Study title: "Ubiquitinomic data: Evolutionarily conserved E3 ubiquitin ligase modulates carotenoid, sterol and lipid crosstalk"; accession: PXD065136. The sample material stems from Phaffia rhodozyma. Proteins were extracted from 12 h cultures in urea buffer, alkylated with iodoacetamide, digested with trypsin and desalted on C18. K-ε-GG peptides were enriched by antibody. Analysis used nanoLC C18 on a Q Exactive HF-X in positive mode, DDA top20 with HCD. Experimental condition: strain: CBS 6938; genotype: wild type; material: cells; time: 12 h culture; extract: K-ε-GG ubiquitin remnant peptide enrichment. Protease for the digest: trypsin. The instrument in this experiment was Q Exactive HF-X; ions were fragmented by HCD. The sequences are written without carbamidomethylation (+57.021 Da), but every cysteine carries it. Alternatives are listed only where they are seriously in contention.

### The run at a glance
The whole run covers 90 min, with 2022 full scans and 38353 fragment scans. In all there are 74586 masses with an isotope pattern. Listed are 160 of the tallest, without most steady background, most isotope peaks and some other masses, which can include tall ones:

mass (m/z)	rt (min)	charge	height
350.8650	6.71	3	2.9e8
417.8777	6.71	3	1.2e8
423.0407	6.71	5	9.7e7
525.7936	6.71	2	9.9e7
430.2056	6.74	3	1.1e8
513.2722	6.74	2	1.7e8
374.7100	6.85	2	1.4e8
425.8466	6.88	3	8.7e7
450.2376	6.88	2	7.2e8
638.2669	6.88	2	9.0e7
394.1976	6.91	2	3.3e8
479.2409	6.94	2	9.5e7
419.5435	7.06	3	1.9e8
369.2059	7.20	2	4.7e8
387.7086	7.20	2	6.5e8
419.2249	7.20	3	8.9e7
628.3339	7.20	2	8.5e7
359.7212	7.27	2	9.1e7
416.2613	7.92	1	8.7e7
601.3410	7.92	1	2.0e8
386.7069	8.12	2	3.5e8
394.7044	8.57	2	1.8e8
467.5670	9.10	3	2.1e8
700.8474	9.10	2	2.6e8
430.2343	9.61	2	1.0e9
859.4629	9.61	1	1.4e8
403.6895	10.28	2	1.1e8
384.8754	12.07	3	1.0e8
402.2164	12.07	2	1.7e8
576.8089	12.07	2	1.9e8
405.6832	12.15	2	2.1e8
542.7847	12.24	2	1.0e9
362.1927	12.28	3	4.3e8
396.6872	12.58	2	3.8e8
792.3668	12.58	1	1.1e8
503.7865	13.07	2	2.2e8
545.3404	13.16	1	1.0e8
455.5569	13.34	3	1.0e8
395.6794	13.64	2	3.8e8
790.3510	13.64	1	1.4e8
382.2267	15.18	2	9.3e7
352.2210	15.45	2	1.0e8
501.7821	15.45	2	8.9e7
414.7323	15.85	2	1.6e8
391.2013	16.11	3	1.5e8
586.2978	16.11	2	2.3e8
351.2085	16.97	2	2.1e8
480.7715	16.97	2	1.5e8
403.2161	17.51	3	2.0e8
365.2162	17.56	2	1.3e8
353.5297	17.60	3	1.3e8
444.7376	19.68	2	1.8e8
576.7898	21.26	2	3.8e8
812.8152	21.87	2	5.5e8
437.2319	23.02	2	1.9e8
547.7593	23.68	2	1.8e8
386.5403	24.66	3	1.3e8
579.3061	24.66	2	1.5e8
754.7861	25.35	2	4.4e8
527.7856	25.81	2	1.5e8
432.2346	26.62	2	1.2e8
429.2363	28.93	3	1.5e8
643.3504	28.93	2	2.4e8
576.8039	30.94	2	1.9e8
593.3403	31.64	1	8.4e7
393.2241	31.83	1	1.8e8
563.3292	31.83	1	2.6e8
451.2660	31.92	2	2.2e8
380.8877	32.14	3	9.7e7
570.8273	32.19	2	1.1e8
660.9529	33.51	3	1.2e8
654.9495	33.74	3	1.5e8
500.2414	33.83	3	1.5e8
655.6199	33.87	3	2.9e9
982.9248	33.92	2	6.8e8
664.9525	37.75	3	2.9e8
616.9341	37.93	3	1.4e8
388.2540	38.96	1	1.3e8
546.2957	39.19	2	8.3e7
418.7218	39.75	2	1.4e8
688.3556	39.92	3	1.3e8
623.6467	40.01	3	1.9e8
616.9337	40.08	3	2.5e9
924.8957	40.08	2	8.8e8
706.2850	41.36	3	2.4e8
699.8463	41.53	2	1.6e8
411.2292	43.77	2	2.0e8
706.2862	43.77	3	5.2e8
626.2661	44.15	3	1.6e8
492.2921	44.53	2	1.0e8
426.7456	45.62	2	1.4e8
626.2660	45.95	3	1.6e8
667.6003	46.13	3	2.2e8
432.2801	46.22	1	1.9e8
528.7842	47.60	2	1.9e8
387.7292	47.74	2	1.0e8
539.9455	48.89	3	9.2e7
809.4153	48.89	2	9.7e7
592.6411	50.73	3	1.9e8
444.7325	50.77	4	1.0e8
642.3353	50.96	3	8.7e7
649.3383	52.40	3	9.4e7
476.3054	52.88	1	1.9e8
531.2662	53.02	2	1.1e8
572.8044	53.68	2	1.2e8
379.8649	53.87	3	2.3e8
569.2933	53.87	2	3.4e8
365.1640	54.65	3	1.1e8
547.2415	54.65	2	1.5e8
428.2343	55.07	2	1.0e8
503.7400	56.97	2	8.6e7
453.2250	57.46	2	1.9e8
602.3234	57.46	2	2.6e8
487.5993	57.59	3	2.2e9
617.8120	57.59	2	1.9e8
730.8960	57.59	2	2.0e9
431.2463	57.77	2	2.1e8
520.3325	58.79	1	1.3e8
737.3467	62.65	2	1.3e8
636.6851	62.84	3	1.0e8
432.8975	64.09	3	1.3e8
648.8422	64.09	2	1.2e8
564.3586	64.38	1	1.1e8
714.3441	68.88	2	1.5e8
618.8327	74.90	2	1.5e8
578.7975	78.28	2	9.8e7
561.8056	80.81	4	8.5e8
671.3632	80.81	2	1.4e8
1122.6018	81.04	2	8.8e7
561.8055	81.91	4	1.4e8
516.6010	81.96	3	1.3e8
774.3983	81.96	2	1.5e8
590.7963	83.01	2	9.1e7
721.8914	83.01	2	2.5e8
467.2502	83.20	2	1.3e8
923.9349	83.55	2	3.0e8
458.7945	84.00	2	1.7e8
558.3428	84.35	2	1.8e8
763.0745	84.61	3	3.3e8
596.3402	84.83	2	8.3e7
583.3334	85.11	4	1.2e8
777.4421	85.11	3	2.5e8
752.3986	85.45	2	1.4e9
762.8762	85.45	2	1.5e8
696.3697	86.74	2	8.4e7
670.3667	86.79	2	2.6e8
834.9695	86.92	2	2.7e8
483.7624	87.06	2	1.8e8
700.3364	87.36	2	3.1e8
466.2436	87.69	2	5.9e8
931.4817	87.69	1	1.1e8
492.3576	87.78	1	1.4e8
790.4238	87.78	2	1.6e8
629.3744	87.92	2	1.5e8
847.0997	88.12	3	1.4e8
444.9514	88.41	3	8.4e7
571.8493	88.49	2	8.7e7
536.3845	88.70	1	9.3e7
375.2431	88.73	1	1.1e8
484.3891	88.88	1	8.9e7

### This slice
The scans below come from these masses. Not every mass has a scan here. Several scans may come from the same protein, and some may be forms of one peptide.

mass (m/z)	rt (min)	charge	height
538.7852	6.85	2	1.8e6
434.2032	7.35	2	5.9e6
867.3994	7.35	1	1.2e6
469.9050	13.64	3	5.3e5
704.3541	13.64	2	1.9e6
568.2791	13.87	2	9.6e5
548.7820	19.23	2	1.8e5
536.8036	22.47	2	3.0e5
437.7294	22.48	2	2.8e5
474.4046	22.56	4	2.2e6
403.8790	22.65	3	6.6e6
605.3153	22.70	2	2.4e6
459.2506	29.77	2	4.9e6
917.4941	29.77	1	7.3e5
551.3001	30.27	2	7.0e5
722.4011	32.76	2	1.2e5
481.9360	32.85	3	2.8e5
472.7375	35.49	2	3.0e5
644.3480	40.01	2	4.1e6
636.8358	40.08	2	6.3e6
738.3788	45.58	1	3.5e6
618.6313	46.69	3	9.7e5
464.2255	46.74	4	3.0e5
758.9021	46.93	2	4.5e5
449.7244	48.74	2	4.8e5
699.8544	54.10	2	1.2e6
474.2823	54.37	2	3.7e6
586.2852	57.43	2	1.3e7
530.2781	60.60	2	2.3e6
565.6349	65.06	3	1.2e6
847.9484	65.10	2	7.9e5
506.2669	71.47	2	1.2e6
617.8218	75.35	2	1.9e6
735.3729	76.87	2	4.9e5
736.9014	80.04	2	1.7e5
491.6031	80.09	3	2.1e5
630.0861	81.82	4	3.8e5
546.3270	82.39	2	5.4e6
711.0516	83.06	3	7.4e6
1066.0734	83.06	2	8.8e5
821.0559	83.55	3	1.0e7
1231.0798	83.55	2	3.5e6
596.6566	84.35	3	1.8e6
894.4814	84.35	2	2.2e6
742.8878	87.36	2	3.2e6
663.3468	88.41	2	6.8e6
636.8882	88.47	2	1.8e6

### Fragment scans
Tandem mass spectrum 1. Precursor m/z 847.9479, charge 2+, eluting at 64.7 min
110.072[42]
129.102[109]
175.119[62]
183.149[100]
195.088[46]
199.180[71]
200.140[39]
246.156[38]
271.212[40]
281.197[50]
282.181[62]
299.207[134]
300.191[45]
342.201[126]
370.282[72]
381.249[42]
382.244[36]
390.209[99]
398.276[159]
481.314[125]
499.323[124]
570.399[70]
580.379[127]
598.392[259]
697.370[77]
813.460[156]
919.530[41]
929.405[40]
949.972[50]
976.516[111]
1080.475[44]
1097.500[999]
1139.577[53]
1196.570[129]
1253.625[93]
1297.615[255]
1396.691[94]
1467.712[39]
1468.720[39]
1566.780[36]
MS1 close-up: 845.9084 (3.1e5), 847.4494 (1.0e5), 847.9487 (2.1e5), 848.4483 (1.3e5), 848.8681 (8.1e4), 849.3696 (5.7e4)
Assignments:
175.119 → y1
200.140 → b2
271.212 → a3
281.197 → b3-H2O
282.181 → b3-NH3
299.207 → b3
300.191 → internal VVT
370.282 → a4
381.249 → b4-NH3
390.209 → y3
398.276 → b4
481.314 → b5-H2O
499.323 → b5
570.399 → a6
580.379 → b6-H2O
598.392 → b6
929.405 → y7
1080.475 → y9-NH3
1097.500 → y9
1196.570 → y10
1297.615 → y11
1396.691 → y12
1566.780 → y14
Likeliest peptide: KAVVTVPAYFNDSQR
Conf.: 0.99

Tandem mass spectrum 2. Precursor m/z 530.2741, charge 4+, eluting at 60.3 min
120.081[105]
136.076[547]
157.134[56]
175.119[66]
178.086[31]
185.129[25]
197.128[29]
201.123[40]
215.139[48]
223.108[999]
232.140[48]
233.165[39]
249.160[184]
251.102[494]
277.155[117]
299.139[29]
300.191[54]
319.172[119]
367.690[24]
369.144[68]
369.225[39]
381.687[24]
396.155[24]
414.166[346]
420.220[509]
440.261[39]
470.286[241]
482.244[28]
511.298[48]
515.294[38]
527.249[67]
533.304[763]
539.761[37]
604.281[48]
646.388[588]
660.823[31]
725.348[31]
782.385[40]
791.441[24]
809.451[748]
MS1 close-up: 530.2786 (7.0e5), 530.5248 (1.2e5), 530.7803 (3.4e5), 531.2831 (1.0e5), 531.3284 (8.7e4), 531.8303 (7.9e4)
Assignments:
157.134 → a2
175.119 → y1
185.129 → b2
482.244 → y8++
539.761 → y9++
604.281 → y10++
660.823 → y11++
725.348 → y12++
Likeliest peptide: ALEK(+114.04)LEIEDTSSDELRR
Conf.: 0.90
Apparently also in the isolation window: SYYLLTSGR, charge 2, m/z 530.28; its peaks: y2 232.140, b2 251.102, y3 319.172, b3 414.166, y4 420.220, b4 527.249, y5 533.304, y6 646.388, y7 809.451

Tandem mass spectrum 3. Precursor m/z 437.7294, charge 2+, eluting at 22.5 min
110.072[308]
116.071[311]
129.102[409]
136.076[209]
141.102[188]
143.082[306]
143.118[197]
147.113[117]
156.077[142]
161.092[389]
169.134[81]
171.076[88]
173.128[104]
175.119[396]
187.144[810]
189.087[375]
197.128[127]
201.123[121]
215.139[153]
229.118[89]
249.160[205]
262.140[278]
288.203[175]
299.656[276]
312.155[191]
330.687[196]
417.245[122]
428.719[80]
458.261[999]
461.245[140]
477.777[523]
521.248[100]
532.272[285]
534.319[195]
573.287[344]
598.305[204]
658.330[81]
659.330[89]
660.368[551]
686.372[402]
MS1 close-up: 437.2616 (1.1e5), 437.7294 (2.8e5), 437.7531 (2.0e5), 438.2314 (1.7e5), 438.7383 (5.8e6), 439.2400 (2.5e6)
Assignments:
129.102 → y1-H2O
147.113 → y1
161.092 → a2
171.076 → b2-H2O
189.087 → b2
262.140 → y2
312.155 → internal DPV
458.261 → y4
573.287 → y5
686.372 → y6
Likeliest peptide: STIDPVDK
Conf.: 0.90

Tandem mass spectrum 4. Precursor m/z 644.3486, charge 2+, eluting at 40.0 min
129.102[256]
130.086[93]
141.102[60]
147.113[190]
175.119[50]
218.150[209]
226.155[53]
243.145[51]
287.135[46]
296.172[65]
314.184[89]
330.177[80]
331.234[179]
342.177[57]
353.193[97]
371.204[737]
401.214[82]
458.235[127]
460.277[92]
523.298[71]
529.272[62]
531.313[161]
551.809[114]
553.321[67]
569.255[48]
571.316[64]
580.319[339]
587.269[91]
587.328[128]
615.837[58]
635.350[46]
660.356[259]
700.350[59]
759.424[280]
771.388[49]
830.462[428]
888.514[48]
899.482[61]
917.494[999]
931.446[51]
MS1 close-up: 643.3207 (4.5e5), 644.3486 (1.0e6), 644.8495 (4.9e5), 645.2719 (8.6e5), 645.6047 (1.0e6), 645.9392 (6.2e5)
Assignments:
129.102 → y1-H2O
130.086 → y1-NH3
147.113 → y1
218.150 → y2
314.184 → internal AK(+114.04)
330.177 → internal K(+114.04)S
331.234 → y3
353.193 → b3-H2O
371.204 → b3
401.214 → internal AK(+114.04)S
458.235 → b4
460.277 → y4
529.272 → b5
531.313 → y5
571.316 → y10-H2O++
580.319 → y10++
615.837 → y11++
660.356 → y6
759.424 → y7
830.462 → y8
899.482 → y9-H2O
917.494 → y9
Likeliest peptide: GAK(+114.04)SAVEAELAK
Conf.: 0.99

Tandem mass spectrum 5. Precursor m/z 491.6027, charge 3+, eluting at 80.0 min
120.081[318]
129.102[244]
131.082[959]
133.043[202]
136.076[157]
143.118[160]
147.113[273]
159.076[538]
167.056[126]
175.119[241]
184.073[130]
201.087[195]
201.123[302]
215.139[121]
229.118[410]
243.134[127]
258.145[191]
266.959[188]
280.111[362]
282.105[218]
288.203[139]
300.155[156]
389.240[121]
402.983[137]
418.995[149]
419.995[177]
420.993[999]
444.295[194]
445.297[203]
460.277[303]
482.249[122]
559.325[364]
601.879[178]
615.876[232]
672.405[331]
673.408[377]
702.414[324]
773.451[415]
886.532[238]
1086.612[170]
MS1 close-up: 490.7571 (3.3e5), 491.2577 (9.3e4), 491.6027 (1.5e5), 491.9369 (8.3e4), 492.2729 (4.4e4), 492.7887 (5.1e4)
Assignments:
129.102 → y1-H2O
131.082 → a2
147.113 → y1
159.076 → b2
258.145 → b3
300.155 → internal AVE
389.240 → y3
460.277 → y4
702.414 → y5
773.451 → y6
886.532 → y7
1086.612 → y9
Likeliest peptide: SAVEAELAK(+114.04)ALEK
Conf.: 0.99

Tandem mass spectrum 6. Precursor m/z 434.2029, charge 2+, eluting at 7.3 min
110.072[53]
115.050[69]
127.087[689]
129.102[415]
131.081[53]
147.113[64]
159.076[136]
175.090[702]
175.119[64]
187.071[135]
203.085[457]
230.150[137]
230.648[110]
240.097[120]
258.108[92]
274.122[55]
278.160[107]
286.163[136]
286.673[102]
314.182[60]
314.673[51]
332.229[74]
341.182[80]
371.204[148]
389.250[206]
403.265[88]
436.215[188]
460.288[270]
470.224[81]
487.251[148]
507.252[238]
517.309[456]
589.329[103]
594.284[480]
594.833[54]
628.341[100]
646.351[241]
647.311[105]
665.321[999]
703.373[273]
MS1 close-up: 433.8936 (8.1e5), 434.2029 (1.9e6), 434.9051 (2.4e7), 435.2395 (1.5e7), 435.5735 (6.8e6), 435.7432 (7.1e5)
Assignments:
131.081 → internal AS-CO
159.076 → internal AS
175.090 → a2
175.119 → y1
203.085 → b2
274.122 → b3
436.215 → y4
507.252 → y5
594.284 → y6
647.311 → y7-H2O
665.321 → y7
Likeliest peptide: AMASASSSR
Conf.: 0.99

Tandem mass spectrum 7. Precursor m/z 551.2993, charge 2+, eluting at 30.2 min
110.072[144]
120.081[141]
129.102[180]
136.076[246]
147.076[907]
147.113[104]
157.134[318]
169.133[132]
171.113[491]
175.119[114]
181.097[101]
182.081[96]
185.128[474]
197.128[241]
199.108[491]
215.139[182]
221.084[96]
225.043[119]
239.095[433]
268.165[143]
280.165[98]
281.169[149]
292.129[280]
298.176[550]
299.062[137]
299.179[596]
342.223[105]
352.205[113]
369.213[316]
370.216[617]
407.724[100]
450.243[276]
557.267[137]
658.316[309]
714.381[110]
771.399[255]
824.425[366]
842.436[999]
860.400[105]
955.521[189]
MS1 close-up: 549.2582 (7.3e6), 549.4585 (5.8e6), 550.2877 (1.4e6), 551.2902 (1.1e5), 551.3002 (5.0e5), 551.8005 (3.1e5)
Assignments:
147.076 → y2
157.134 → a2
185.128 → b2
268.165 → b3-H2O
714.381 → b6
771.399 → b7
824.425 → b8-H2O
842.436 → b8
955.521 → b9
Likeliest peptide: LATK(+114.04)DAGAIAG
Conf.: 0.99

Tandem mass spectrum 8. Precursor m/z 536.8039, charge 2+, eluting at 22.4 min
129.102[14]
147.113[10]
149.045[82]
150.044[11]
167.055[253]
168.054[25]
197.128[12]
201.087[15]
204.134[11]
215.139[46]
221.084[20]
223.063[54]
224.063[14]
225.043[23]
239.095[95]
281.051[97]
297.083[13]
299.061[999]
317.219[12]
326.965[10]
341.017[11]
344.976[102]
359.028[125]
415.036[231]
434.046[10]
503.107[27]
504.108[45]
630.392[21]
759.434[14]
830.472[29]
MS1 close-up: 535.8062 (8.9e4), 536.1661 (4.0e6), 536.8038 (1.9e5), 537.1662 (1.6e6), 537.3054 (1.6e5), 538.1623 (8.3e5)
Assignments:
129.102 → y1-H2O
147.113 → y1
204.134 → y2
215.139 → a2
317.219 → y3
630.392 → y5
759.434 → y6
830.472 → y7
Likeliest peptide: EIAEAK(+114.04)LGK
Conf.: 0.90

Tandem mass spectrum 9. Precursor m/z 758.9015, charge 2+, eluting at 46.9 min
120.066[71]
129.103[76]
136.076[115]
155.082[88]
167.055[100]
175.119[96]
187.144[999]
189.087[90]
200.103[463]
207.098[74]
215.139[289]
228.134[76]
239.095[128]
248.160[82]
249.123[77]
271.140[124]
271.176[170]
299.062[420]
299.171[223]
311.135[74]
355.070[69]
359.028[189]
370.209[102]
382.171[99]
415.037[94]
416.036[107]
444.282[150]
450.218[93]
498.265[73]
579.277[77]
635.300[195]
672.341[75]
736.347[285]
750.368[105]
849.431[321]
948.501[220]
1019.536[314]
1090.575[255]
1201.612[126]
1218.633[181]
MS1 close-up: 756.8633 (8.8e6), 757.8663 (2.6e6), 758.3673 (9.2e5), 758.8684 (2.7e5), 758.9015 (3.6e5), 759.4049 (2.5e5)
Assignments:
129.103 → y1-H2O
200.103 → b3
271.140 → internal QAA
271.176 → a4
299.171 → b4
370.209 → internal AAVQ
450.218 → y4
498.265 → b6
635.300 → y6
736.347 → y7
849.431 → y8
948.501 → y9
1019.536 → y10
1090.575 → y11
1201.612 → y12-NH3
1218.633 → y12
Likeliest peptide: GAAVQAAVLTGQTSDK
Conf.: 0.99

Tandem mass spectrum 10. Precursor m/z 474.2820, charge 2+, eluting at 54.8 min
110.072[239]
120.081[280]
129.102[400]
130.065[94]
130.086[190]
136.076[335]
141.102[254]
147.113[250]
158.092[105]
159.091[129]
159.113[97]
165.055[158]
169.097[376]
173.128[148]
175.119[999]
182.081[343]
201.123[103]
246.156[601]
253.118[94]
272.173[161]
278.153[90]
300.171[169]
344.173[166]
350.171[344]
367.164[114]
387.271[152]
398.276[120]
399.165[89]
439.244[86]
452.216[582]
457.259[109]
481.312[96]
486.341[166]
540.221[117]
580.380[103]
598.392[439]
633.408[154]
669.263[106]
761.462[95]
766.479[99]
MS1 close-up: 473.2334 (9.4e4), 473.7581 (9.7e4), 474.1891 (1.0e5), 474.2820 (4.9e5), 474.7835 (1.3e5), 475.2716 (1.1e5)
Relative to scan 1, the neutral mass is about 747.33 Da lighter. Recurring here: scan 1's b4 and b6. Moved by the same mass: scan 1's y9 to 350.171 (y3 here).
Assignments:
136.076 → imm. Y
182.081 → y1
253.118 → y2
350.171 → y3
398.276 → b4
481.312 → b5-H2O
580.380 → b6-H2O
598.392 → b6
766.479 → b8
Likeliest peptide: KAVVTVPAY
Conf.: 0.99

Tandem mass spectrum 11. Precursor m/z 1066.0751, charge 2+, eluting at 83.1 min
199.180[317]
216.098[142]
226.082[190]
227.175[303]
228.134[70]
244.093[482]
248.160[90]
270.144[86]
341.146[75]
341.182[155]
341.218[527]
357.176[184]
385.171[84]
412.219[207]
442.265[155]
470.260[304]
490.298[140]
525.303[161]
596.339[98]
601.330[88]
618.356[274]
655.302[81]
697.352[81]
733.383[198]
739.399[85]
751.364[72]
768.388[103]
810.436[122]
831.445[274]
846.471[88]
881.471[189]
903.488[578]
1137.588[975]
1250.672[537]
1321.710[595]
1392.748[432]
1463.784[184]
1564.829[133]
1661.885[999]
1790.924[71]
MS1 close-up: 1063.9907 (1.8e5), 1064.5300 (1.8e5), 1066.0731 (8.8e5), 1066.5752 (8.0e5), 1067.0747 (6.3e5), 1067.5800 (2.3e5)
Assignments:
199.180 → a2
216.098 → internal NE-CO
226.082 → internal NE-H2O
227.175 → b2
228.134 → internal IN
244.093 → internal NE
248.160 → y2
270.144 → internal PTA
341.146 → internal NEP
341.182 → internal PTAA
341.218 → b3
357.176 → internal INE
412.219 → internal PTAAA
442.265 → a4
470.260 → b4
490.298 → y3
525.303 → internal PTAAAI
601.330 → y4-NH3
618.356 → y4
733.383 → y5
739.399 → b7
810.436 → b8
831.445 → y15++
846.471 → y6
881.471 → b9
903.488 → y7
1137.588 → y9
1250.672 → y10
1321.710 → y11
1392.748 → y12
1463.784 → y13
1564.829 → y14
1661.885 → y15
1790.924 → y16
Likeliest peptide: IINEPTAAAIAYGLDQK(+114.04)TK
Conf.: 0.99

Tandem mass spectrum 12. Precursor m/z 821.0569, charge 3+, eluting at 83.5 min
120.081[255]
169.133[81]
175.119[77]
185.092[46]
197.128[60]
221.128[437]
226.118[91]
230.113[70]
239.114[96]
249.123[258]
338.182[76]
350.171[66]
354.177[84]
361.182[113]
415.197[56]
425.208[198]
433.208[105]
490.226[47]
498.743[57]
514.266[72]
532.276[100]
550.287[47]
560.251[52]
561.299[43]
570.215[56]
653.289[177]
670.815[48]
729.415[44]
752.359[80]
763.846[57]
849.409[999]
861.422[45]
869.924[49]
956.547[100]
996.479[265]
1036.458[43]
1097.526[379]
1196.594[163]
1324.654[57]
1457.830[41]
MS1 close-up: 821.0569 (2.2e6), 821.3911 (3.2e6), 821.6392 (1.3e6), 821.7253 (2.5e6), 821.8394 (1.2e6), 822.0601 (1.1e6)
Assignments:
120.081 → imm. F
169.133 → internal PV-CO
175.119 → y1
197.128 → internal PV
221.128 → a2
230.113 → internal QT
249.123 → b2
350.171 → b3
361.182 → y3
425.208 → y7++
433.208 → b4-H2O
490.226 → y4
498.743 → y8++
532.276 → b5-H2O
550.287 → b5
653.289 → y5
752.359 → y6
849.409 → y7
996.479 → y8
1036.458 → b9
1097.526 → y9
1196.594 → y10
1324.654 → y11
Likeliest peptide: TFTTVEDNQTQVTFPVYEGER
Conf.: 0.99
Apparently also in the isolation window: THVYKPKPLPPAQPPLFPQQVVLADGSSFTHYTTSPR, charge 5, m/z 821.24; its peaks: b2 239.114, b3 338.182, y5 561.299, y7 861.422, b13 1457.830

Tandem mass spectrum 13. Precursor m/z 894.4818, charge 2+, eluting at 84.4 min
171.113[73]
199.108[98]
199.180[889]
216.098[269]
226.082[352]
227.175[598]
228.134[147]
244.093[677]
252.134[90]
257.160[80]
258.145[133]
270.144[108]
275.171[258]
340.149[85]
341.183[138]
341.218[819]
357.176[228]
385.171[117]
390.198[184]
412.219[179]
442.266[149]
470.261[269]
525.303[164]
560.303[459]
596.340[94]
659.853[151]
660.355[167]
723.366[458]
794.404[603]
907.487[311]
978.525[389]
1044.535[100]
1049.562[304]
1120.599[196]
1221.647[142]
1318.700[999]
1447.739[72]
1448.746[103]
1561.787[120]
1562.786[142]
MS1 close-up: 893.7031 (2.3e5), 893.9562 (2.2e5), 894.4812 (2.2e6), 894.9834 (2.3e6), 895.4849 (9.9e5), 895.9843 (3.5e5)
Relative to scan 11, the neutral mass is about 343.19 Da lighter. Shared peaks include that scan's b2, b3 and b4. Moved by the same mass: that scan's y4 to 275.171 (y2 here), y5 to 390.198 (y3 here), y7 to 560.303 (y5 here), y9 to 794.404 (y7 here), y10 to 907.487 (y8 here).
Assignments:
171.113 → internal GL
199.108 → internal PT
199.180 → a2
216.098 → internal NE-CO
226.082 → internal NE-H2O
227.175 → b2
228.134 → internal IN
244.093 → internal NE
252.134 → internal PTA-H2O
257.160 → y2-H2O
258.145 → y2-NH3
270.144 → internal PTA
275.171 → y2
341.183 → internal PTAA
341.218 → b3
357.176 → internal INE
390.198 → y3
412.219 → internal PTAAA
442.266 → a4
470.261 → b4
525.303 → internal PTAAAI
560.303 → y5
659.853 → y13++
660.355 → y13++ iso1
723.366 → y6
794.404 → y7
907.487 → y8
978.525 → y9
1049.562 → y10
1120.599 → y11
1221.647 → y12
1318.700 → y13
1447.739 → y14
1448.746 → y14 iso1
1561.787 → y15
1562.786 → y15 iso1
Likeliest peptide: IINEPTAAAIAYGLDQK
Conf.: 0.99

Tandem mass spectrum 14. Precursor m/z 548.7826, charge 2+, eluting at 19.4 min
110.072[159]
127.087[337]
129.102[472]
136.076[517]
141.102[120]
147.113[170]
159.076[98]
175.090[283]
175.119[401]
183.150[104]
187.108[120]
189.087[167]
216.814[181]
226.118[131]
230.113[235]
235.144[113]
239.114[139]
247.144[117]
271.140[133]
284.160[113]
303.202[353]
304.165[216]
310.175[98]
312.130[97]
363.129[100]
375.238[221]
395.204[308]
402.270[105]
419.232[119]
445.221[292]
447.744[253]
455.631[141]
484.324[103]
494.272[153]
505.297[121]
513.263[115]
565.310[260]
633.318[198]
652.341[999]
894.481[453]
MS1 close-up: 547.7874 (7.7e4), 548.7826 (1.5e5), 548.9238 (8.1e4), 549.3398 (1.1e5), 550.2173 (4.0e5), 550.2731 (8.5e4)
Assignments:
136.076 → imm. Y
159.076 → internal SA
175.090 → a2
175.119 → y1
395.204 → y3
445.221 → b3
447.744 → y7++
494.272 → y4
513.263 → y8++
565.310 → y5
652.341 → y6
894.481 → y7
Likeliest peptide: AMK(+114.04)SAVGYR
Conf.: 0.99

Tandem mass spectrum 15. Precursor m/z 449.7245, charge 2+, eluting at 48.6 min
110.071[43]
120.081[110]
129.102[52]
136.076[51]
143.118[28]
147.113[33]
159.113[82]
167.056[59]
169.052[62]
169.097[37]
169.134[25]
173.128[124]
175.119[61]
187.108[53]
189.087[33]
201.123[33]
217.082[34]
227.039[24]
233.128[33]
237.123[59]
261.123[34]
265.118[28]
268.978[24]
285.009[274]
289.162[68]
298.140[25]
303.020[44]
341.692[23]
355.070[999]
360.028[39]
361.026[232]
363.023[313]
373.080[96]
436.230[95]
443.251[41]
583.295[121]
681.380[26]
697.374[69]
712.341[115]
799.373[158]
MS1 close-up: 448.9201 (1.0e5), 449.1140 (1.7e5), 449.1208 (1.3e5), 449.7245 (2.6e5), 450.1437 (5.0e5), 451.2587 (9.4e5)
Assignments:
120.081 → imm. F
159.113 → a2
169.097 → b2-H2O
175.119 → y1
187.108 → b2
289.162 → y3
298.140 → b3-H2O
436.230 → y4
583.295 → y5
712.341 → y6
799.373 → y7
Likeliest peptide: VSEFFGGR
Conf.: 0.99

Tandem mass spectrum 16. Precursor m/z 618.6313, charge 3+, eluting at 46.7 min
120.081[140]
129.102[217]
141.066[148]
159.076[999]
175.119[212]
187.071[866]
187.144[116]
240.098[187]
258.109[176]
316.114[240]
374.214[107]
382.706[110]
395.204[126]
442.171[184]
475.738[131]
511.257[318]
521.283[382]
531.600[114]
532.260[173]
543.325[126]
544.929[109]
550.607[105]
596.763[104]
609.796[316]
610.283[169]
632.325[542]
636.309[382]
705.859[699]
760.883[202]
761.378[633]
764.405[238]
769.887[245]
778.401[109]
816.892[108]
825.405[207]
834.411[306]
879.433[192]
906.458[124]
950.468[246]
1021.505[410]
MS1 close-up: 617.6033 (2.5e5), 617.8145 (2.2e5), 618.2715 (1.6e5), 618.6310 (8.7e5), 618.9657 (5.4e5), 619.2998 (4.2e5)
Assignments:
120.081 → imm. F
159.076 → a2
175.119 → y1
187.071 → b2
240.098 → internal EQ-H2O
258.109 → internal EQ
316.114 → b3
374.214 → y3
382.706 → y6++
475.738 → y8++
511.257 → y9++
521.283 → y4
609.796 → b10++
632.325 → y10++
636.309 → y5
705.859 → y11++
760.883 → y12-H2O++
761.378 → y12-NH3++
764.405 → y6
769.887 → y12++
825.405 → y13-H2O++
834.411 → y13++
879.433 → y7
950.468 → y8
1021.505 → y9
Likeliest peptide: DAEQFK(+114.04)AADKDFQAR
Conf.: 0.99

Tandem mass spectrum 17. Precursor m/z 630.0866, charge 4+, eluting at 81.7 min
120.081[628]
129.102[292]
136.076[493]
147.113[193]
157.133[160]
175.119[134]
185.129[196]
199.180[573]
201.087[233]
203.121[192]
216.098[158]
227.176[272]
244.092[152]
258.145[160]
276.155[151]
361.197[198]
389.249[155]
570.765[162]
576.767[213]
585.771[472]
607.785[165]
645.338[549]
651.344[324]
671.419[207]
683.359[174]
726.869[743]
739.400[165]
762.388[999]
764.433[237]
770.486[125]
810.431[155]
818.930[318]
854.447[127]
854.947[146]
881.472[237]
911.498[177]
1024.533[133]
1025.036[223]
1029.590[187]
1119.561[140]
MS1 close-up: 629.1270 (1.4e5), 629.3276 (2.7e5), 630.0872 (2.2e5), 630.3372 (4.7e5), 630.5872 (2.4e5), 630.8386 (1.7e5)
Relative to scan 11, this peptide measures about 386.18 Da heavier. The peaks in common include scan 11's b2, b7, b8 and b9. Shifted by that mass, divided by the ion's charge: scan 11's y5 to 1119.561 (y8 here), y15++ to 1024.533 (y18++ here).
Assignments:
129.102 → y1-H2O
136.076 → imm. Y
147.113 → y1
157.133 → internal AI-CO
185.129 → internal AI
199.180 → a2
216.098 → internal NE-CO
227.176 → b2
244.092 → internal NE
258.145 → y2-H2O
276.155 → y2
645.338 → y10++
683.359 → y18+++
726.869 → y11++
739.400 → b7
762.388 → y12++
810.431 → b8
818.930 → y13++
854.447 → y14++
854.947 → y14++ iso1
881.472 → b9
1024.533 → y18++
1025.036 → y18++ iso1
1119.561 → y8
Likeliest peptide: IINEPTAAAIAYGLDQKTK(+114.04)EEK
Conf.: 0.70
Alternatives: IINEPTAAAIAYGLDQK(+114.04)TKEEK, probability 0.30

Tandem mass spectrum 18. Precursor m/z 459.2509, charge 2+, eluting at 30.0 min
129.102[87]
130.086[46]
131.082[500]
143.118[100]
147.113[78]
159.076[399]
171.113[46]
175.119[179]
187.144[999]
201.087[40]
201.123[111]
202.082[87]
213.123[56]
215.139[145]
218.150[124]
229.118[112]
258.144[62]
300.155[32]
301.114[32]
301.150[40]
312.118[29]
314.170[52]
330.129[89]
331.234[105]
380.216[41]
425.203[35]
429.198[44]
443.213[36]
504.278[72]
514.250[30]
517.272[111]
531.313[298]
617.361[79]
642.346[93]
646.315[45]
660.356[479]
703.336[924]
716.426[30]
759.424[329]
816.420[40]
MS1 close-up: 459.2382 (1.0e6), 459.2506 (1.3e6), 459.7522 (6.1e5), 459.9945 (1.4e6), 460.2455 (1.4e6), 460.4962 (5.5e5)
Relative to scan 4, this peptide measures about 370.20 Da lighter. Recurring here: scan 4's y1, y2, y3, y5, y6 and y7. Shifted by that mass: scan 4's b5 to 159.076 (b2 here).
Assignments:
129.102 → y1-H2O
130.086 → y1-NH3
131.082 → a2
143.118 → internal AV-CO
147.113 → y1
159.076 → b2
171.113 → internal AV
201.087 → internal EA
201.123 → y2-NH3
218.150 → y2
229.118 → internal VE
258.144 → b3
300.155 → internal AVE
312.118 → internal EAE-H2O
314.170 → internal AEL
330.129 → internal EAE
331.234 → y3
380.216 → y7++
429.198 → internal VEAE
443.213 → internal EAEL
531.313 → y5
642.346 → y6-H2O
660.356 → y6
759.424 → y7
Likeliest peptide: SAVEAELAK
Conf.: 0.99

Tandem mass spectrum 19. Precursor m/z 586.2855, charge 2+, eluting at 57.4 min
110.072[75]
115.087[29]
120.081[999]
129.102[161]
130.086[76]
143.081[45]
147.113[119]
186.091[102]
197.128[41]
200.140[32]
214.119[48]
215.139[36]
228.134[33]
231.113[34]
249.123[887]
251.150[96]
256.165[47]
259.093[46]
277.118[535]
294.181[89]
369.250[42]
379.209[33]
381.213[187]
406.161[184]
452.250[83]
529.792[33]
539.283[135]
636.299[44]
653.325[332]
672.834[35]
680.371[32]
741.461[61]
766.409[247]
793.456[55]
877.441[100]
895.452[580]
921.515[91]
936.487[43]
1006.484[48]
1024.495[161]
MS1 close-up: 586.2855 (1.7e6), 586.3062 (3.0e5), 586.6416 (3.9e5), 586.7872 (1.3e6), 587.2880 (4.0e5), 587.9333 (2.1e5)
Assignments:
120.081 → imm. F
129.102 → y1-H2O
130.086 → y1-NH3
147.113 → y1
200.140 → internal IN-CO
228.134 → internal IN
249.123 → a2
259.093 → internal EE
277.118 → b2
294.181 → y2
381.213 → y3
406.161 → b3
452.250 → y4
539.283 → y5
636.299 → y6-NH3
653.325 → y6
766.409 → y7
877.441 → y8-H2O
895.452 → y8
1006.484 → y9-H2O
1024.495 → y9
Likeliest peptide: FEEINSASFK
Conf.: 0.99

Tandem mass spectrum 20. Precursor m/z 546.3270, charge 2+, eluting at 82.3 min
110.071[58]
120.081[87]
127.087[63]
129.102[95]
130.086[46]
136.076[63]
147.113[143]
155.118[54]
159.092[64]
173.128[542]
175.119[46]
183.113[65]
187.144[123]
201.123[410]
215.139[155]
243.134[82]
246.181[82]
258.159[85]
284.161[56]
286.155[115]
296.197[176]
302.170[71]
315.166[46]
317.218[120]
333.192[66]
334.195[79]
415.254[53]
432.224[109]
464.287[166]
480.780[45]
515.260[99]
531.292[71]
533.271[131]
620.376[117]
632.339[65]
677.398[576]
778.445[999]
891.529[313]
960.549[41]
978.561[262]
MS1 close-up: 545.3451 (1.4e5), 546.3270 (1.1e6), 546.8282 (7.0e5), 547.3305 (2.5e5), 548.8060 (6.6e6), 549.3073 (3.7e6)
Assignments:
120.081 → imm. F
129.102 → y1-H2O
130.086 → y1-NH3
147.113 → y1
173.128 → a2
183.113 → b2-H2O
187.144 → internal IT-CO
201.123 → b2
215.139 → internal IT
246.181 → y2
284.161 → internal SIT-H2O
296.197 → b3-H2O
302.170 → internal SIT
315.166 → internal TGGV
317.218 → y3
415.254 → b4
464.287 → y4
480.780 → y10-H2O++
620.376 → y6
677.398 → y7
778.445 → y8
891.529 → y9
960.549 → y10-H2O
978.561 → y10
Likeliest peptide: LSITGGVFAVK
Conf.: 0.99

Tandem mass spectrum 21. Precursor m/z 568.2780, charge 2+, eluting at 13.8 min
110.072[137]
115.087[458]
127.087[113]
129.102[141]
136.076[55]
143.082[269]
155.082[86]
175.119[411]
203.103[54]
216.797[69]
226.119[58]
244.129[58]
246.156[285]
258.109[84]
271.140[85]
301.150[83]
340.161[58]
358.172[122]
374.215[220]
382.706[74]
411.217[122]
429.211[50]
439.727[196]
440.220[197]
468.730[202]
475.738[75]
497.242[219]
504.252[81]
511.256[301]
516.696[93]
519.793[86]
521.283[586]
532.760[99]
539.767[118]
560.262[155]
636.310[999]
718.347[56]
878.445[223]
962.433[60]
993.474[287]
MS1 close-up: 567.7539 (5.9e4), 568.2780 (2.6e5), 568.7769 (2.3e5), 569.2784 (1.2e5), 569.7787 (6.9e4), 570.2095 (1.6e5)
Compared with scan 16, the neutral mass is about 718.33 Da lighter. The peaks in common include scan 16's y1, y3, y4 and y5.
Assignments:
115.087 → a2
143.082 → b2
175.119 → y1
246.156 → y2
258.109 → b3
358.172 → internal DK(+114.04)
374.215 → y3
429.211 → internal ADK(+114.04)
439.727 → y6++
497.242 → y7++
504.252 → y4-NH3
521.283 → y4
532.760 → y8++
636.310 → y5
878.445 → y6
993.474 → y7
Likeliest peptide: AADK(+114.04)DFQAR
Conf.: 0.99

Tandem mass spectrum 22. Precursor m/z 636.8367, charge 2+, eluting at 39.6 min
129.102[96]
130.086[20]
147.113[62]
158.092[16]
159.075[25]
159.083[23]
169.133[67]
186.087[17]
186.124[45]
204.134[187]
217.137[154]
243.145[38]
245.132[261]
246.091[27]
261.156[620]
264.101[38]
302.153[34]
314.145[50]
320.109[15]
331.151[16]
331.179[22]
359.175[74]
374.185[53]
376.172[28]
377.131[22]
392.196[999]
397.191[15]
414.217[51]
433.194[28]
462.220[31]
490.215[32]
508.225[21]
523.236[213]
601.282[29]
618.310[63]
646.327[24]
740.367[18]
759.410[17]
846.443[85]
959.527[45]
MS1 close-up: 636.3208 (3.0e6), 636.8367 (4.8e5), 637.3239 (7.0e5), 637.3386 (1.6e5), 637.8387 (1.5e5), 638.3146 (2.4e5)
Assignments:
158.092 → a2
186.087 → b2
314.145 → b3
646.327 → y6
759.410 → y7
846.443 → y8
959.527 → y9
Likeliest peptide: NAQISINNSVGR
Conf.: 0.90

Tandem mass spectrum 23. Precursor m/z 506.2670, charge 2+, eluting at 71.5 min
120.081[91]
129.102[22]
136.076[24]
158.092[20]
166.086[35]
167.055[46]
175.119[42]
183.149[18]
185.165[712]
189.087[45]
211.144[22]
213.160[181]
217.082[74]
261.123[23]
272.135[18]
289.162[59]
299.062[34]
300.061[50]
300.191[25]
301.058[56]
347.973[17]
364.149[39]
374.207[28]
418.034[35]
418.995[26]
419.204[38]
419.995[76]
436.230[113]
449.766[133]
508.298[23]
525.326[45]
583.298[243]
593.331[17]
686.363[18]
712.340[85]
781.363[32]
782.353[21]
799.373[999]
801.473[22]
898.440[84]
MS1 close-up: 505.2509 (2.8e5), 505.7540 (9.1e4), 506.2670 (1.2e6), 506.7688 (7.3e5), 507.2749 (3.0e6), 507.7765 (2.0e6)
Compared with scan 15, the neutral mass is about 113.09 Da heavier. Shared peaks include that scan's y1, y3, y4, y5, y6 and y7. Shifted by that mass: that scan's b2 to 300.191 (b3 here).
Assignments:
120.081 → imm. F
158.092 → y1-NH3
175.119 → y1
185.165 → a2
189.087 → internal SE-CO
213.160 → b2
217.082 → internal SE
272.135 → y3-NH3
289.162 → y3
300.191 → b3
364.149 → internal SEF
419.204 → y4-NH3
436.230 → y4
583.298 → y5
712.340 → y6
781.363 → y7-H2O
782.353 → y7-NH3
799.373 → y7
898.440 → y8
Likeliest peptide: LVSEFFGGR
Conf.: 0.99

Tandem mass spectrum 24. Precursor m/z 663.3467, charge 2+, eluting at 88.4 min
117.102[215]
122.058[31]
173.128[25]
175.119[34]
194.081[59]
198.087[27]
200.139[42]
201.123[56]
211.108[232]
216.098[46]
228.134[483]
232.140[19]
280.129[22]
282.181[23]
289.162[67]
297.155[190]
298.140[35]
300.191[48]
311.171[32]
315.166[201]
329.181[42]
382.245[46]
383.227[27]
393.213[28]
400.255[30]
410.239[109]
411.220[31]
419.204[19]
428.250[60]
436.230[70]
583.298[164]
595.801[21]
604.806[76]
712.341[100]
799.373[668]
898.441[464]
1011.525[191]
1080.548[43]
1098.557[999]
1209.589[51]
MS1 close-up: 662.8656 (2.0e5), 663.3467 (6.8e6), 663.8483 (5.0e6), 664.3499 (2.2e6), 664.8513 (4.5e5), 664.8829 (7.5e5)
Against scan 23, this peptide measures about 314.16 Da heavier. The peaks in common include that scan's y1, y3, y4, y5, y6, y7 and y8.
Assignments:
173.128 → internal SL-CO
175.119 → y1
198.087 → internal QS-H2O
200.139 → a2
201.123 → internal SL
211.108 → b2-NH3
216.098 → internal QS
228.134 → b2
232.140 → y2
282.181 → internal SLV-H2O
289.162 → y3
297.155 → b3-H2O
298.140 → b3-NH3
300.191 → internal SLV
311.171 → internal QSL-H2O
315.166 → b3
329.181 → internal QSL
400.255 → a4
410.239 → b4-H2O
411.220 → b4-NH3
419.204 → y4-NH3
428.250 → b4
436.230 → y4
583.298 → y5
604.806 → y11-H2O++
712.341 → y6
799.373 → y7
898.441 → y8
1011.525 → y9
1080.548 → y10-H2O
1098.557 → y10
1209.589 → y11-NH3
Likeliest peptide: VQSLVSEFFGGR
Conf.: 0.99

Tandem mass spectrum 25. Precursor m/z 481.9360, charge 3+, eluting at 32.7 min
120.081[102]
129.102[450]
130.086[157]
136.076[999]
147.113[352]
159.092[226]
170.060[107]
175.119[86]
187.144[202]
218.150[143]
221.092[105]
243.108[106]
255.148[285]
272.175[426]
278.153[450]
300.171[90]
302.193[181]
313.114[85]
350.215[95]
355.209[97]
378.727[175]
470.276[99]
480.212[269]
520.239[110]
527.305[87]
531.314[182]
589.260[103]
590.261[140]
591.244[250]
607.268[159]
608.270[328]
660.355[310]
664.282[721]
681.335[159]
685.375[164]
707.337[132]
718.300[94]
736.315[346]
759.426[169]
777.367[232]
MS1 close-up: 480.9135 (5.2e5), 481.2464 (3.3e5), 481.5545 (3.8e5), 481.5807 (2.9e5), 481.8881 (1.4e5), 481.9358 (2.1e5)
Compared with scan 4, this peptide measures about 156.10 Da heavier. Shared peaks include scan 4's y1, y2, y5, y6 and y7. Shifted by that mass: that scan's b3 to 527.305 (b4 here), b5 to 685.375 (b6 here).
Assignments:
129.102 → y1-H2O
130.086 → y1-NH3
147.113 → y1
218.150 → y2
255.148 → b4-H2O++
527.305 → b4
531.314 → y5
660.355 → y6
685.375 → b6
759.426 → y7
Likeliest peptide: RGAK(+114.04)SAVEAELAK
Conf.: 0.99

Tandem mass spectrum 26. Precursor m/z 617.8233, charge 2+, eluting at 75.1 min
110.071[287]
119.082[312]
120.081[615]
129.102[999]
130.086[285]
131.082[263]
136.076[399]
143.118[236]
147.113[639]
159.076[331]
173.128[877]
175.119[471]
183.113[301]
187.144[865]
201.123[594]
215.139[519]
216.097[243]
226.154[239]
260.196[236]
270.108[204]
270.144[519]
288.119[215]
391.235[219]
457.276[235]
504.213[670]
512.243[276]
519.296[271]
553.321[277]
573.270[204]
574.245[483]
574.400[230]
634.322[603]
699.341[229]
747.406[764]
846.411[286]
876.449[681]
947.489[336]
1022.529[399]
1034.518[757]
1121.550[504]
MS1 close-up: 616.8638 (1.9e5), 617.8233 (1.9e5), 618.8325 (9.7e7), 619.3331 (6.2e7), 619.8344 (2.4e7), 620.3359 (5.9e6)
Assignments:
129.102 → y1-H2O
130.086 → y1-NH3
131.082 → internal SA-CO
147.113 → y1
159.076 → internal SA
173.128 → a2
183.113 → b2-H2O
201.123 → b2
260.196 → y2
270.108 → internal SAE-H2O
270.144 → b3-H2O
288.119 → internal SAE
391.235 → y3
519.296 → y4
634.322 → y5
747.406 → y6
876.449 → y7
947.489 → y8
1034.518 → y9
1121.550 → y10
Likeliest peptide: LSSAEIDQMIK
Conf.: 0.99

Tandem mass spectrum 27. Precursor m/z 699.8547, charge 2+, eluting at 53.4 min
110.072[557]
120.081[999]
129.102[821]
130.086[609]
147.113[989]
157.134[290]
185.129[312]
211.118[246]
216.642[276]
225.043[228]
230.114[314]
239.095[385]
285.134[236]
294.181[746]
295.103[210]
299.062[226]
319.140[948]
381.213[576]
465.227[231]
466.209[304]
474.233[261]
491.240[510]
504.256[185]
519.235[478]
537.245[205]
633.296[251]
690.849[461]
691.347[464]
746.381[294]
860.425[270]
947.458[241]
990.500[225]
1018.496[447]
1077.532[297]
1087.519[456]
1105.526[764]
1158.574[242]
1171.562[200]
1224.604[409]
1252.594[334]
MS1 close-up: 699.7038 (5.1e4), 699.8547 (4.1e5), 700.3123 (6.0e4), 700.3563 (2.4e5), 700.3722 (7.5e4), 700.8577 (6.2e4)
Compared with scan 19, the neutral mass is about 227.14 Da heavier. Recurring here: that scan's y1, y2 and y3. Shifted by that mass: scan 19's b2 to 504.256 (b4 here), b3 to 633.296 (b5 here).
Assignments:
120.081 → imm. F
129.102 → y1-H2O
130.086 → y1-NH3
147.113 → y1
211.118 → b2-NH3
294.181 → y2
381.213 → y3
465.227 → b8-H2O++
474.233 → b8++
504.256 → b4
633.296 → b5
690.849 → parent-H2O++
691.347 → parent-NH3++
746.381 → b6
860.425 → b7
947.458 → b8
990.500 → a9
1018.496 → b9
1077.532 → a10
1087.519 → b10-H2O
1105.526 → b10
1171.562 → y10
1224.604 → a11
1252.594 → b11
Likeliest peptide: ARFEEINSASFK
Conf.: 0.99

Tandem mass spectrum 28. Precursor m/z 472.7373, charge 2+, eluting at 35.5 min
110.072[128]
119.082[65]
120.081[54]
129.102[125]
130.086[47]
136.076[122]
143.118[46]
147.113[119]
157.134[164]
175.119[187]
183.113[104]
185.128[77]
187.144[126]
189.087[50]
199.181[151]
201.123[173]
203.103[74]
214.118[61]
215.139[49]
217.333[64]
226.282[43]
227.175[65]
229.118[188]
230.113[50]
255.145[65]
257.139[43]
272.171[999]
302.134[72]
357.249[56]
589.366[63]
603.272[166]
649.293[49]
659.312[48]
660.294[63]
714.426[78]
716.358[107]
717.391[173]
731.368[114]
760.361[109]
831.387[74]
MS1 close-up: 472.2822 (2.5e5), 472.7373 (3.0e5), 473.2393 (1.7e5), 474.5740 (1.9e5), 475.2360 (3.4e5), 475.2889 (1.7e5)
Assignments:
175.119 → y1
201.123 → a2
229.118 → b2
255.145 → y2-NH3
272.171 → y2
603.272 → y5
716.358 → y6
831.387 → y7
Likeliest peptide: LDISEDPR
Conf.: 0.99

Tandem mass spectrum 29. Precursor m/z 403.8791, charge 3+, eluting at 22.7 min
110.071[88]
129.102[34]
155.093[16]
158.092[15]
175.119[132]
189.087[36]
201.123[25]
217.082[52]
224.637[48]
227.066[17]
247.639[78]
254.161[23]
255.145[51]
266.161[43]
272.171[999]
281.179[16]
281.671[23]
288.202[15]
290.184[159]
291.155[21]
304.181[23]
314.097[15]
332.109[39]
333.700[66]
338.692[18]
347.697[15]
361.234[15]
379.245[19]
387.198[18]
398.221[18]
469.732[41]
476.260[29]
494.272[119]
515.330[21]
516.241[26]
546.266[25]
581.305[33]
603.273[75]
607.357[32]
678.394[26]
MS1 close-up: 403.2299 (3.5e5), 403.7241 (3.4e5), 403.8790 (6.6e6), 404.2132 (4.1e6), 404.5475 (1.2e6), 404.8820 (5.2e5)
Relative to scan 28, the neutral mass is about 265.16 Da heavier. Shared peaks include that scan's y1, y2 and y5. Moved by the same mass: scan 28's b2 to 494.272 (b4 here).
Assignments:
110.071 → imm. H
158.092 → y1-NH3
175.119 → y1
189.087 → internal SE-CO
201.123 → internal IS
217.082 → internal SE
247.639 → b4++
254.161 → y2-H2O
255.145 → y2-NH3
266.161 → b2
272.171 → y2
304.181 → b5++
314.097 → internal SED-H2O
332.109 → internal SED
338.692 → b6-H2O++
347.697 → b6++
361.234 → b3-H2O
379.245 → b3
387.198 → y3
469.732 → b8++
476.260 → b4-H2O
494.272 → b4
516.241 → y4
603.273 → y5
607.357 → b5
Likeliest peptide: HKLDISEDPR
Conf.: 0.99

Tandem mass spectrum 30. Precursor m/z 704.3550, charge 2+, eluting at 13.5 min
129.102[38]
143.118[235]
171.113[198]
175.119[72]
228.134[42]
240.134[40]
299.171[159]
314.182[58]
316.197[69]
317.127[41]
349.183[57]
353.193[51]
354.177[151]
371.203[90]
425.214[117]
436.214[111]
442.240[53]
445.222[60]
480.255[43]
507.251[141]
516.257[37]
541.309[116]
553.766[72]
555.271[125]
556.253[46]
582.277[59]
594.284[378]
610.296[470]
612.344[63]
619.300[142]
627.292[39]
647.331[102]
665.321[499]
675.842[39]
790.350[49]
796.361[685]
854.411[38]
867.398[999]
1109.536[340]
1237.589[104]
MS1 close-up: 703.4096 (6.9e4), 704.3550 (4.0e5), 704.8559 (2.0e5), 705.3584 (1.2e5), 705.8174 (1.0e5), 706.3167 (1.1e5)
Against scan 6, the neutral mass is about 540.30 Da heavier. The peaks in common include that scan's y1, y4, y5, y6 and y7.
Assignments:
143.118 → a2
171.113 → b2
175.119 → y1
228.134 → internal VQ
299.171 → b3
314.182 → internal K(+114.04)A
349.183 → y3
371.203 → internal QK(+114.04)
436.214 → y4
442.240 → internal QK(+114.04)A
445.222 → internal K(+114.04)AM
507.251 → y5
516.257 → internal K(+114.04)AMA
541.309 → b4
555.271 → y10++
594.284 → y6
610.296 → y11-H2O++
612.344 → b5
619.300 → y11++
665.321 → y7
796.361 → y8
867.398 → y9
1109.536 → y10
1237.589 → y11
Likeliest peptide: AVQK(+114.04)AMASASSSR
Conf.: 0.99

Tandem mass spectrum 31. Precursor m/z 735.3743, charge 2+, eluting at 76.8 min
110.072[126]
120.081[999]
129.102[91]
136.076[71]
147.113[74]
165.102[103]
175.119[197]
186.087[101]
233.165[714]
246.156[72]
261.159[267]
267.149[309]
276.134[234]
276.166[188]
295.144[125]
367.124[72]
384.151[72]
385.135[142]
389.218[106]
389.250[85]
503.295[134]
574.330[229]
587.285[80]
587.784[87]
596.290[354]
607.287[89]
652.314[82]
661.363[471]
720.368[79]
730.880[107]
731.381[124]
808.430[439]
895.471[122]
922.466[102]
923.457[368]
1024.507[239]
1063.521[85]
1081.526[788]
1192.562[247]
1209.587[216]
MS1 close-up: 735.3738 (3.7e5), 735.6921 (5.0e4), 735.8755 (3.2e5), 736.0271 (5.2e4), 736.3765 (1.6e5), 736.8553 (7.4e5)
Assignments:
120.081 → imm. F
175.119 → y1
186.087 → internal QG
233.165 → a2
261.159 → b2
276.134 → internal FQ
276.166 → y2
389.218 → b3
389.250 → y3
503.295 → y4
574.330 → y5
596.290 → y11-H2O++
661.363 → y6
808.430 → y7
923.457 → y8
1024.507 → y9
1063.521 → y10-H2O
1081.526 → y10
1192.562 → y11-NH3
1209.587 → y11
Likeliest peptide: LFQGTDFSANITR
Conf.: 0.99

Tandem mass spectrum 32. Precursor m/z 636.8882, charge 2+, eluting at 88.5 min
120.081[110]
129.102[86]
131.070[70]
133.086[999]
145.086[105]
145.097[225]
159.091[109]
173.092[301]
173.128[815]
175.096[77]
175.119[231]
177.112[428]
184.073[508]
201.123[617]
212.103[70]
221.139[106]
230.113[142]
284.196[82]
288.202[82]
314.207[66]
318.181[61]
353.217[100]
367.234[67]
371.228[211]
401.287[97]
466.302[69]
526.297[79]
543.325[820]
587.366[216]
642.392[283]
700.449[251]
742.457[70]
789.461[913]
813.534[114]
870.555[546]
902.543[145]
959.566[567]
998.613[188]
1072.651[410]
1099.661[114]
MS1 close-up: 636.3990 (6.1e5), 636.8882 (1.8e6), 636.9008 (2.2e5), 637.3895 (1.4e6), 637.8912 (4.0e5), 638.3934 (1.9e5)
Assignments:
120.081 → imm. F
173.128 → a2
175.119 → y1
201.123 → b2
284.196 → internal LGI
314.207 → b3
318.181 → internal GIF
353.217 → b4-H2O
371.228 → b4
466.302 → b5-H2O
526.297 → y5-NH3
543.325 → y5
642.392 → y6
789.461 → y7
902.543 → y8
959.566 → y9
1072.651 → y10
Likeliest peptide: TVLGIFVPLTGR
Conf.: 0.99
Apparently also in the isolation window: TATQGLLWLIR, charge 2, m/z 636.38; its peaks: b2 173.092, y2 288.202, y3 401.287, y4 587.366, y5 700.449, y6 813.534, y7 870.555, y8 998.613, y9 1099.661

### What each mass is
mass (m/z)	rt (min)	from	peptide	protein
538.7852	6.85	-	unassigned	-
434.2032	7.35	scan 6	AMASASSSR	non-chaperonin molecular chaperone ATPase (A0A0F7ST05)
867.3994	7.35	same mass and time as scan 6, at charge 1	AMASASSSR	non-chaperonin molecular chaperone ATPase (A0A0F7ST05)
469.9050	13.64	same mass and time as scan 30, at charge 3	AVQK(+114.04)AMASASSSR	non-chaperonin molecular chaperone ATPase (A0A0F7ST05)
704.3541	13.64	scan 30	AVQK(+114.04)AMASASSSR	non-chaperonin molecular chaperone ATPase (A0A0F7ST05)
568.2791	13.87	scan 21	AADK(+114.04)DFQAR	non-chaperonin molecular chaperone ATPase (A0A0F7ST05)
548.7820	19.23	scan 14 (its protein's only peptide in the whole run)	AMK(+114.04)SAVGYR	Uncharacterized protein (A0A0F7ST69) (rests on one peptide)
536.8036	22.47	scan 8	EIAEAK(+114.04)LGK	non-chaperonin molecular chaperone ATPase (A0A0F7ST05)
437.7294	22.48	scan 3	STIDPVDK	non-chaperonin molecular chaperone ATPase (A0A0F7ST05)
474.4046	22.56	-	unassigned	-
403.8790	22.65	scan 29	HKLDISEDPR	non-chaperonin molecular chaperone ATPase (A0A0F7ST05)
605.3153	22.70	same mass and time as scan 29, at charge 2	HKLDISEDPR	non-chaperonin molecular chaperone ATPase (A0A0F7ST05)
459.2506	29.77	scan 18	SAVEAELAK	non-chaperonin molecular chaperone ATPase (A0A0F7ST05)
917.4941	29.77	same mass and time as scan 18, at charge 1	SAVEAELAK	non-chaperonin molecular chaperone ATPase (A0A0F7ST05)
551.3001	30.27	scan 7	LATK(+114.04)DAGAIAG	non-chaperonin molecular chaperone ATPase (A0A0F7ST05)
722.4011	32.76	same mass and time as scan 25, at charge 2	RGAK(+114.04)SAVEAELAK	non-chaperonin molecular chaperone ATPase (A0A0F7ST05)
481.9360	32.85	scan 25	RGAK(+114.04)SAVEAELAK	non-chaperonin molecular chaperone ATPase (A0A0F7ST05)
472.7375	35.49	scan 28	LDISEDPR	non-chaperonin molecular chaperone ATPase (A0A0F7ST05)
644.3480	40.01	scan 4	GAK(+114.04)SAVEAELAK	non-chaperonin molecular chaperone ATPase (A0A0F7ST05)
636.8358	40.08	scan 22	NAQISINNSVGR	non-chaperonin molecular chaperone ATPase (A0A0F7ST05)
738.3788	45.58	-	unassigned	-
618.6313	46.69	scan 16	DAEQFK(+114.04)AADKDFQAR	non-chaperonin molecular chaperone ATPase (A0A0F7ST05)
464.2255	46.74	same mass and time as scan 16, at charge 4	DAEQFK(+114.04)AADKDFQAR	non-chaperonin molecular chaperone ATPase (A0A0F7ST05)
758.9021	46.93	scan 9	GAAVQAAVLTGQTSDK	non-chaperonin molecular chaperone ATPase (A0A0F7ST05)
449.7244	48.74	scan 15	VSEFFGGR	non-chaperonin molecular chaperone ATPase (A0A0F7ST05)
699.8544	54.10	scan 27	ARFEEINSASFK	non-chaperonin molecular chaperone ATPase (A0A0F7ST05)
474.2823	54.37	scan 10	KAVVTVPAY	non-chaperonin molecular chaperone ATPase (A0A0F7ST05)
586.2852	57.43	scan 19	FEEINSASFK	non-chaperonin molecular chaperone ATPase (A0A0F7ST05)
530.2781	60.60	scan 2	ALEK(+114.04)LEIEDTSSDELRR	non-chaperonin molecular chaperone ATPase (A0A0F7ST05)
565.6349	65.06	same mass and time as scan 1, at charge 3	KAVVTVPAYFNDSQR	non-chaperonin molecular chaperone ATPase (A0A0F7ST05)
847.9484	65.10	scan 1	KAVVTVPAYFNDSQR	non-chaperonin molecular chaperone ATPase (A0A0F7ST05)
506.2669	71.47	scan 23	LVSEFFGGR	non-chaperonin molecular chaperone ATPase (A0A0F7ST05)
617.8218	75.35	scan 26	LSSAEIDQMIK	non-chaperonin molecular chaperone ATPase (A0A0F7ST05)
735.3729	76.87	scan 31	LFQGTDFSANITR	non-chaperonin molecular chaperone ATPase (A0A0F7ST05)
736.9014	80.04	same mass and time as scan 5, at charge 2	SAVEAELAK(+114.04)ALEK	non-chaperonin molecular chaperone ATPase (A0A0F7ST05)
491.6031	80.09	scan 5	SAVEAELAK(+114.04)ALEK	non-chaperonin molecular chaperone ATPase (A0A0F7ST05)
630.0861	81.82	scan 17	IINEPTAAAIAYGLDQKTK(+114.04)EEK (site uncertain)	non-chaperonin molecular chaperone ATPase (A0A0F7ST05)
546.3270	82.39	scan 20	LSITGGVFAVK	non-chaperonin molecular chaperone ATPase (A0A0F7ST05)
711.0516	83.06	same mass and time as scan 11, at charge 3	IINEPTAAAIAYGLDQK(+114.04)TK	non-chaperonin molecular chaperone ATPase (A0A0F7ST05)
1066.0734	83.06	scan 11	IINEPTAAAIAYGLDQK(+114.04)TK	non-chaperonin molecular chaperone ATPase (A0A0F7ST05)
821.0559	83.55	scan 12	TFTTVEDNQTQVTFPVYEGER	non-chaperonin molecular chaperone ATPase (A0A0F7ST05)
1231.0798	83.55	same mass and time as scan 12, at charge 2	TFTTVEDNQTQVTFPVYEGER	non-chaperonin molecular chaperone ATPase (A0A0F7ST05)
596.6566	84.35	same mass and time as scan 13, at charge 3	IINEPTAAAIAYGLDQK	non-chaperonin molecular chaperone ATPase (A0A0F7ST05)
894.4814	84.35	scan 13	IINEPTAAAIAYGLDQK	non-chaperonin molecular chaperone ATPase (A0A0F7ST05)
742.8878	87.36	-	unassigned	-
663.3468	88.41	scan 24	VQSLVSEFFGGR	non-chaperonin molecular chaperone ATPase (A0A0F7ST05)
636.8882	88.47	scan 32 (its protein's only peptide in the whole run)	TVLGIFVPLTGR	Peptide hydrolase (A0A0F7ST21) (rests on one peptide)

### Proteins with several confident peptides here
- Scans 1, 2, 3, 4, 5, 6, 7, 8, 9, 10, 11, 12, 13, 15, 16, 17, 18, 19, 20, 21, 22, 23, 24, 25, 26, 27, 28, 29, 30 and 31: 30 peptides of non-chaperonin molecular chaperone ATPase (A0A0F7ST05, Phaffia rhodozyma). These scans cover residues 133-141, 145-170, 176-197, 214-224, 253-262, 291-323, 350-361, 376-391, 431-451, 502-539, 568-597 and 605-617 of its 617 residues.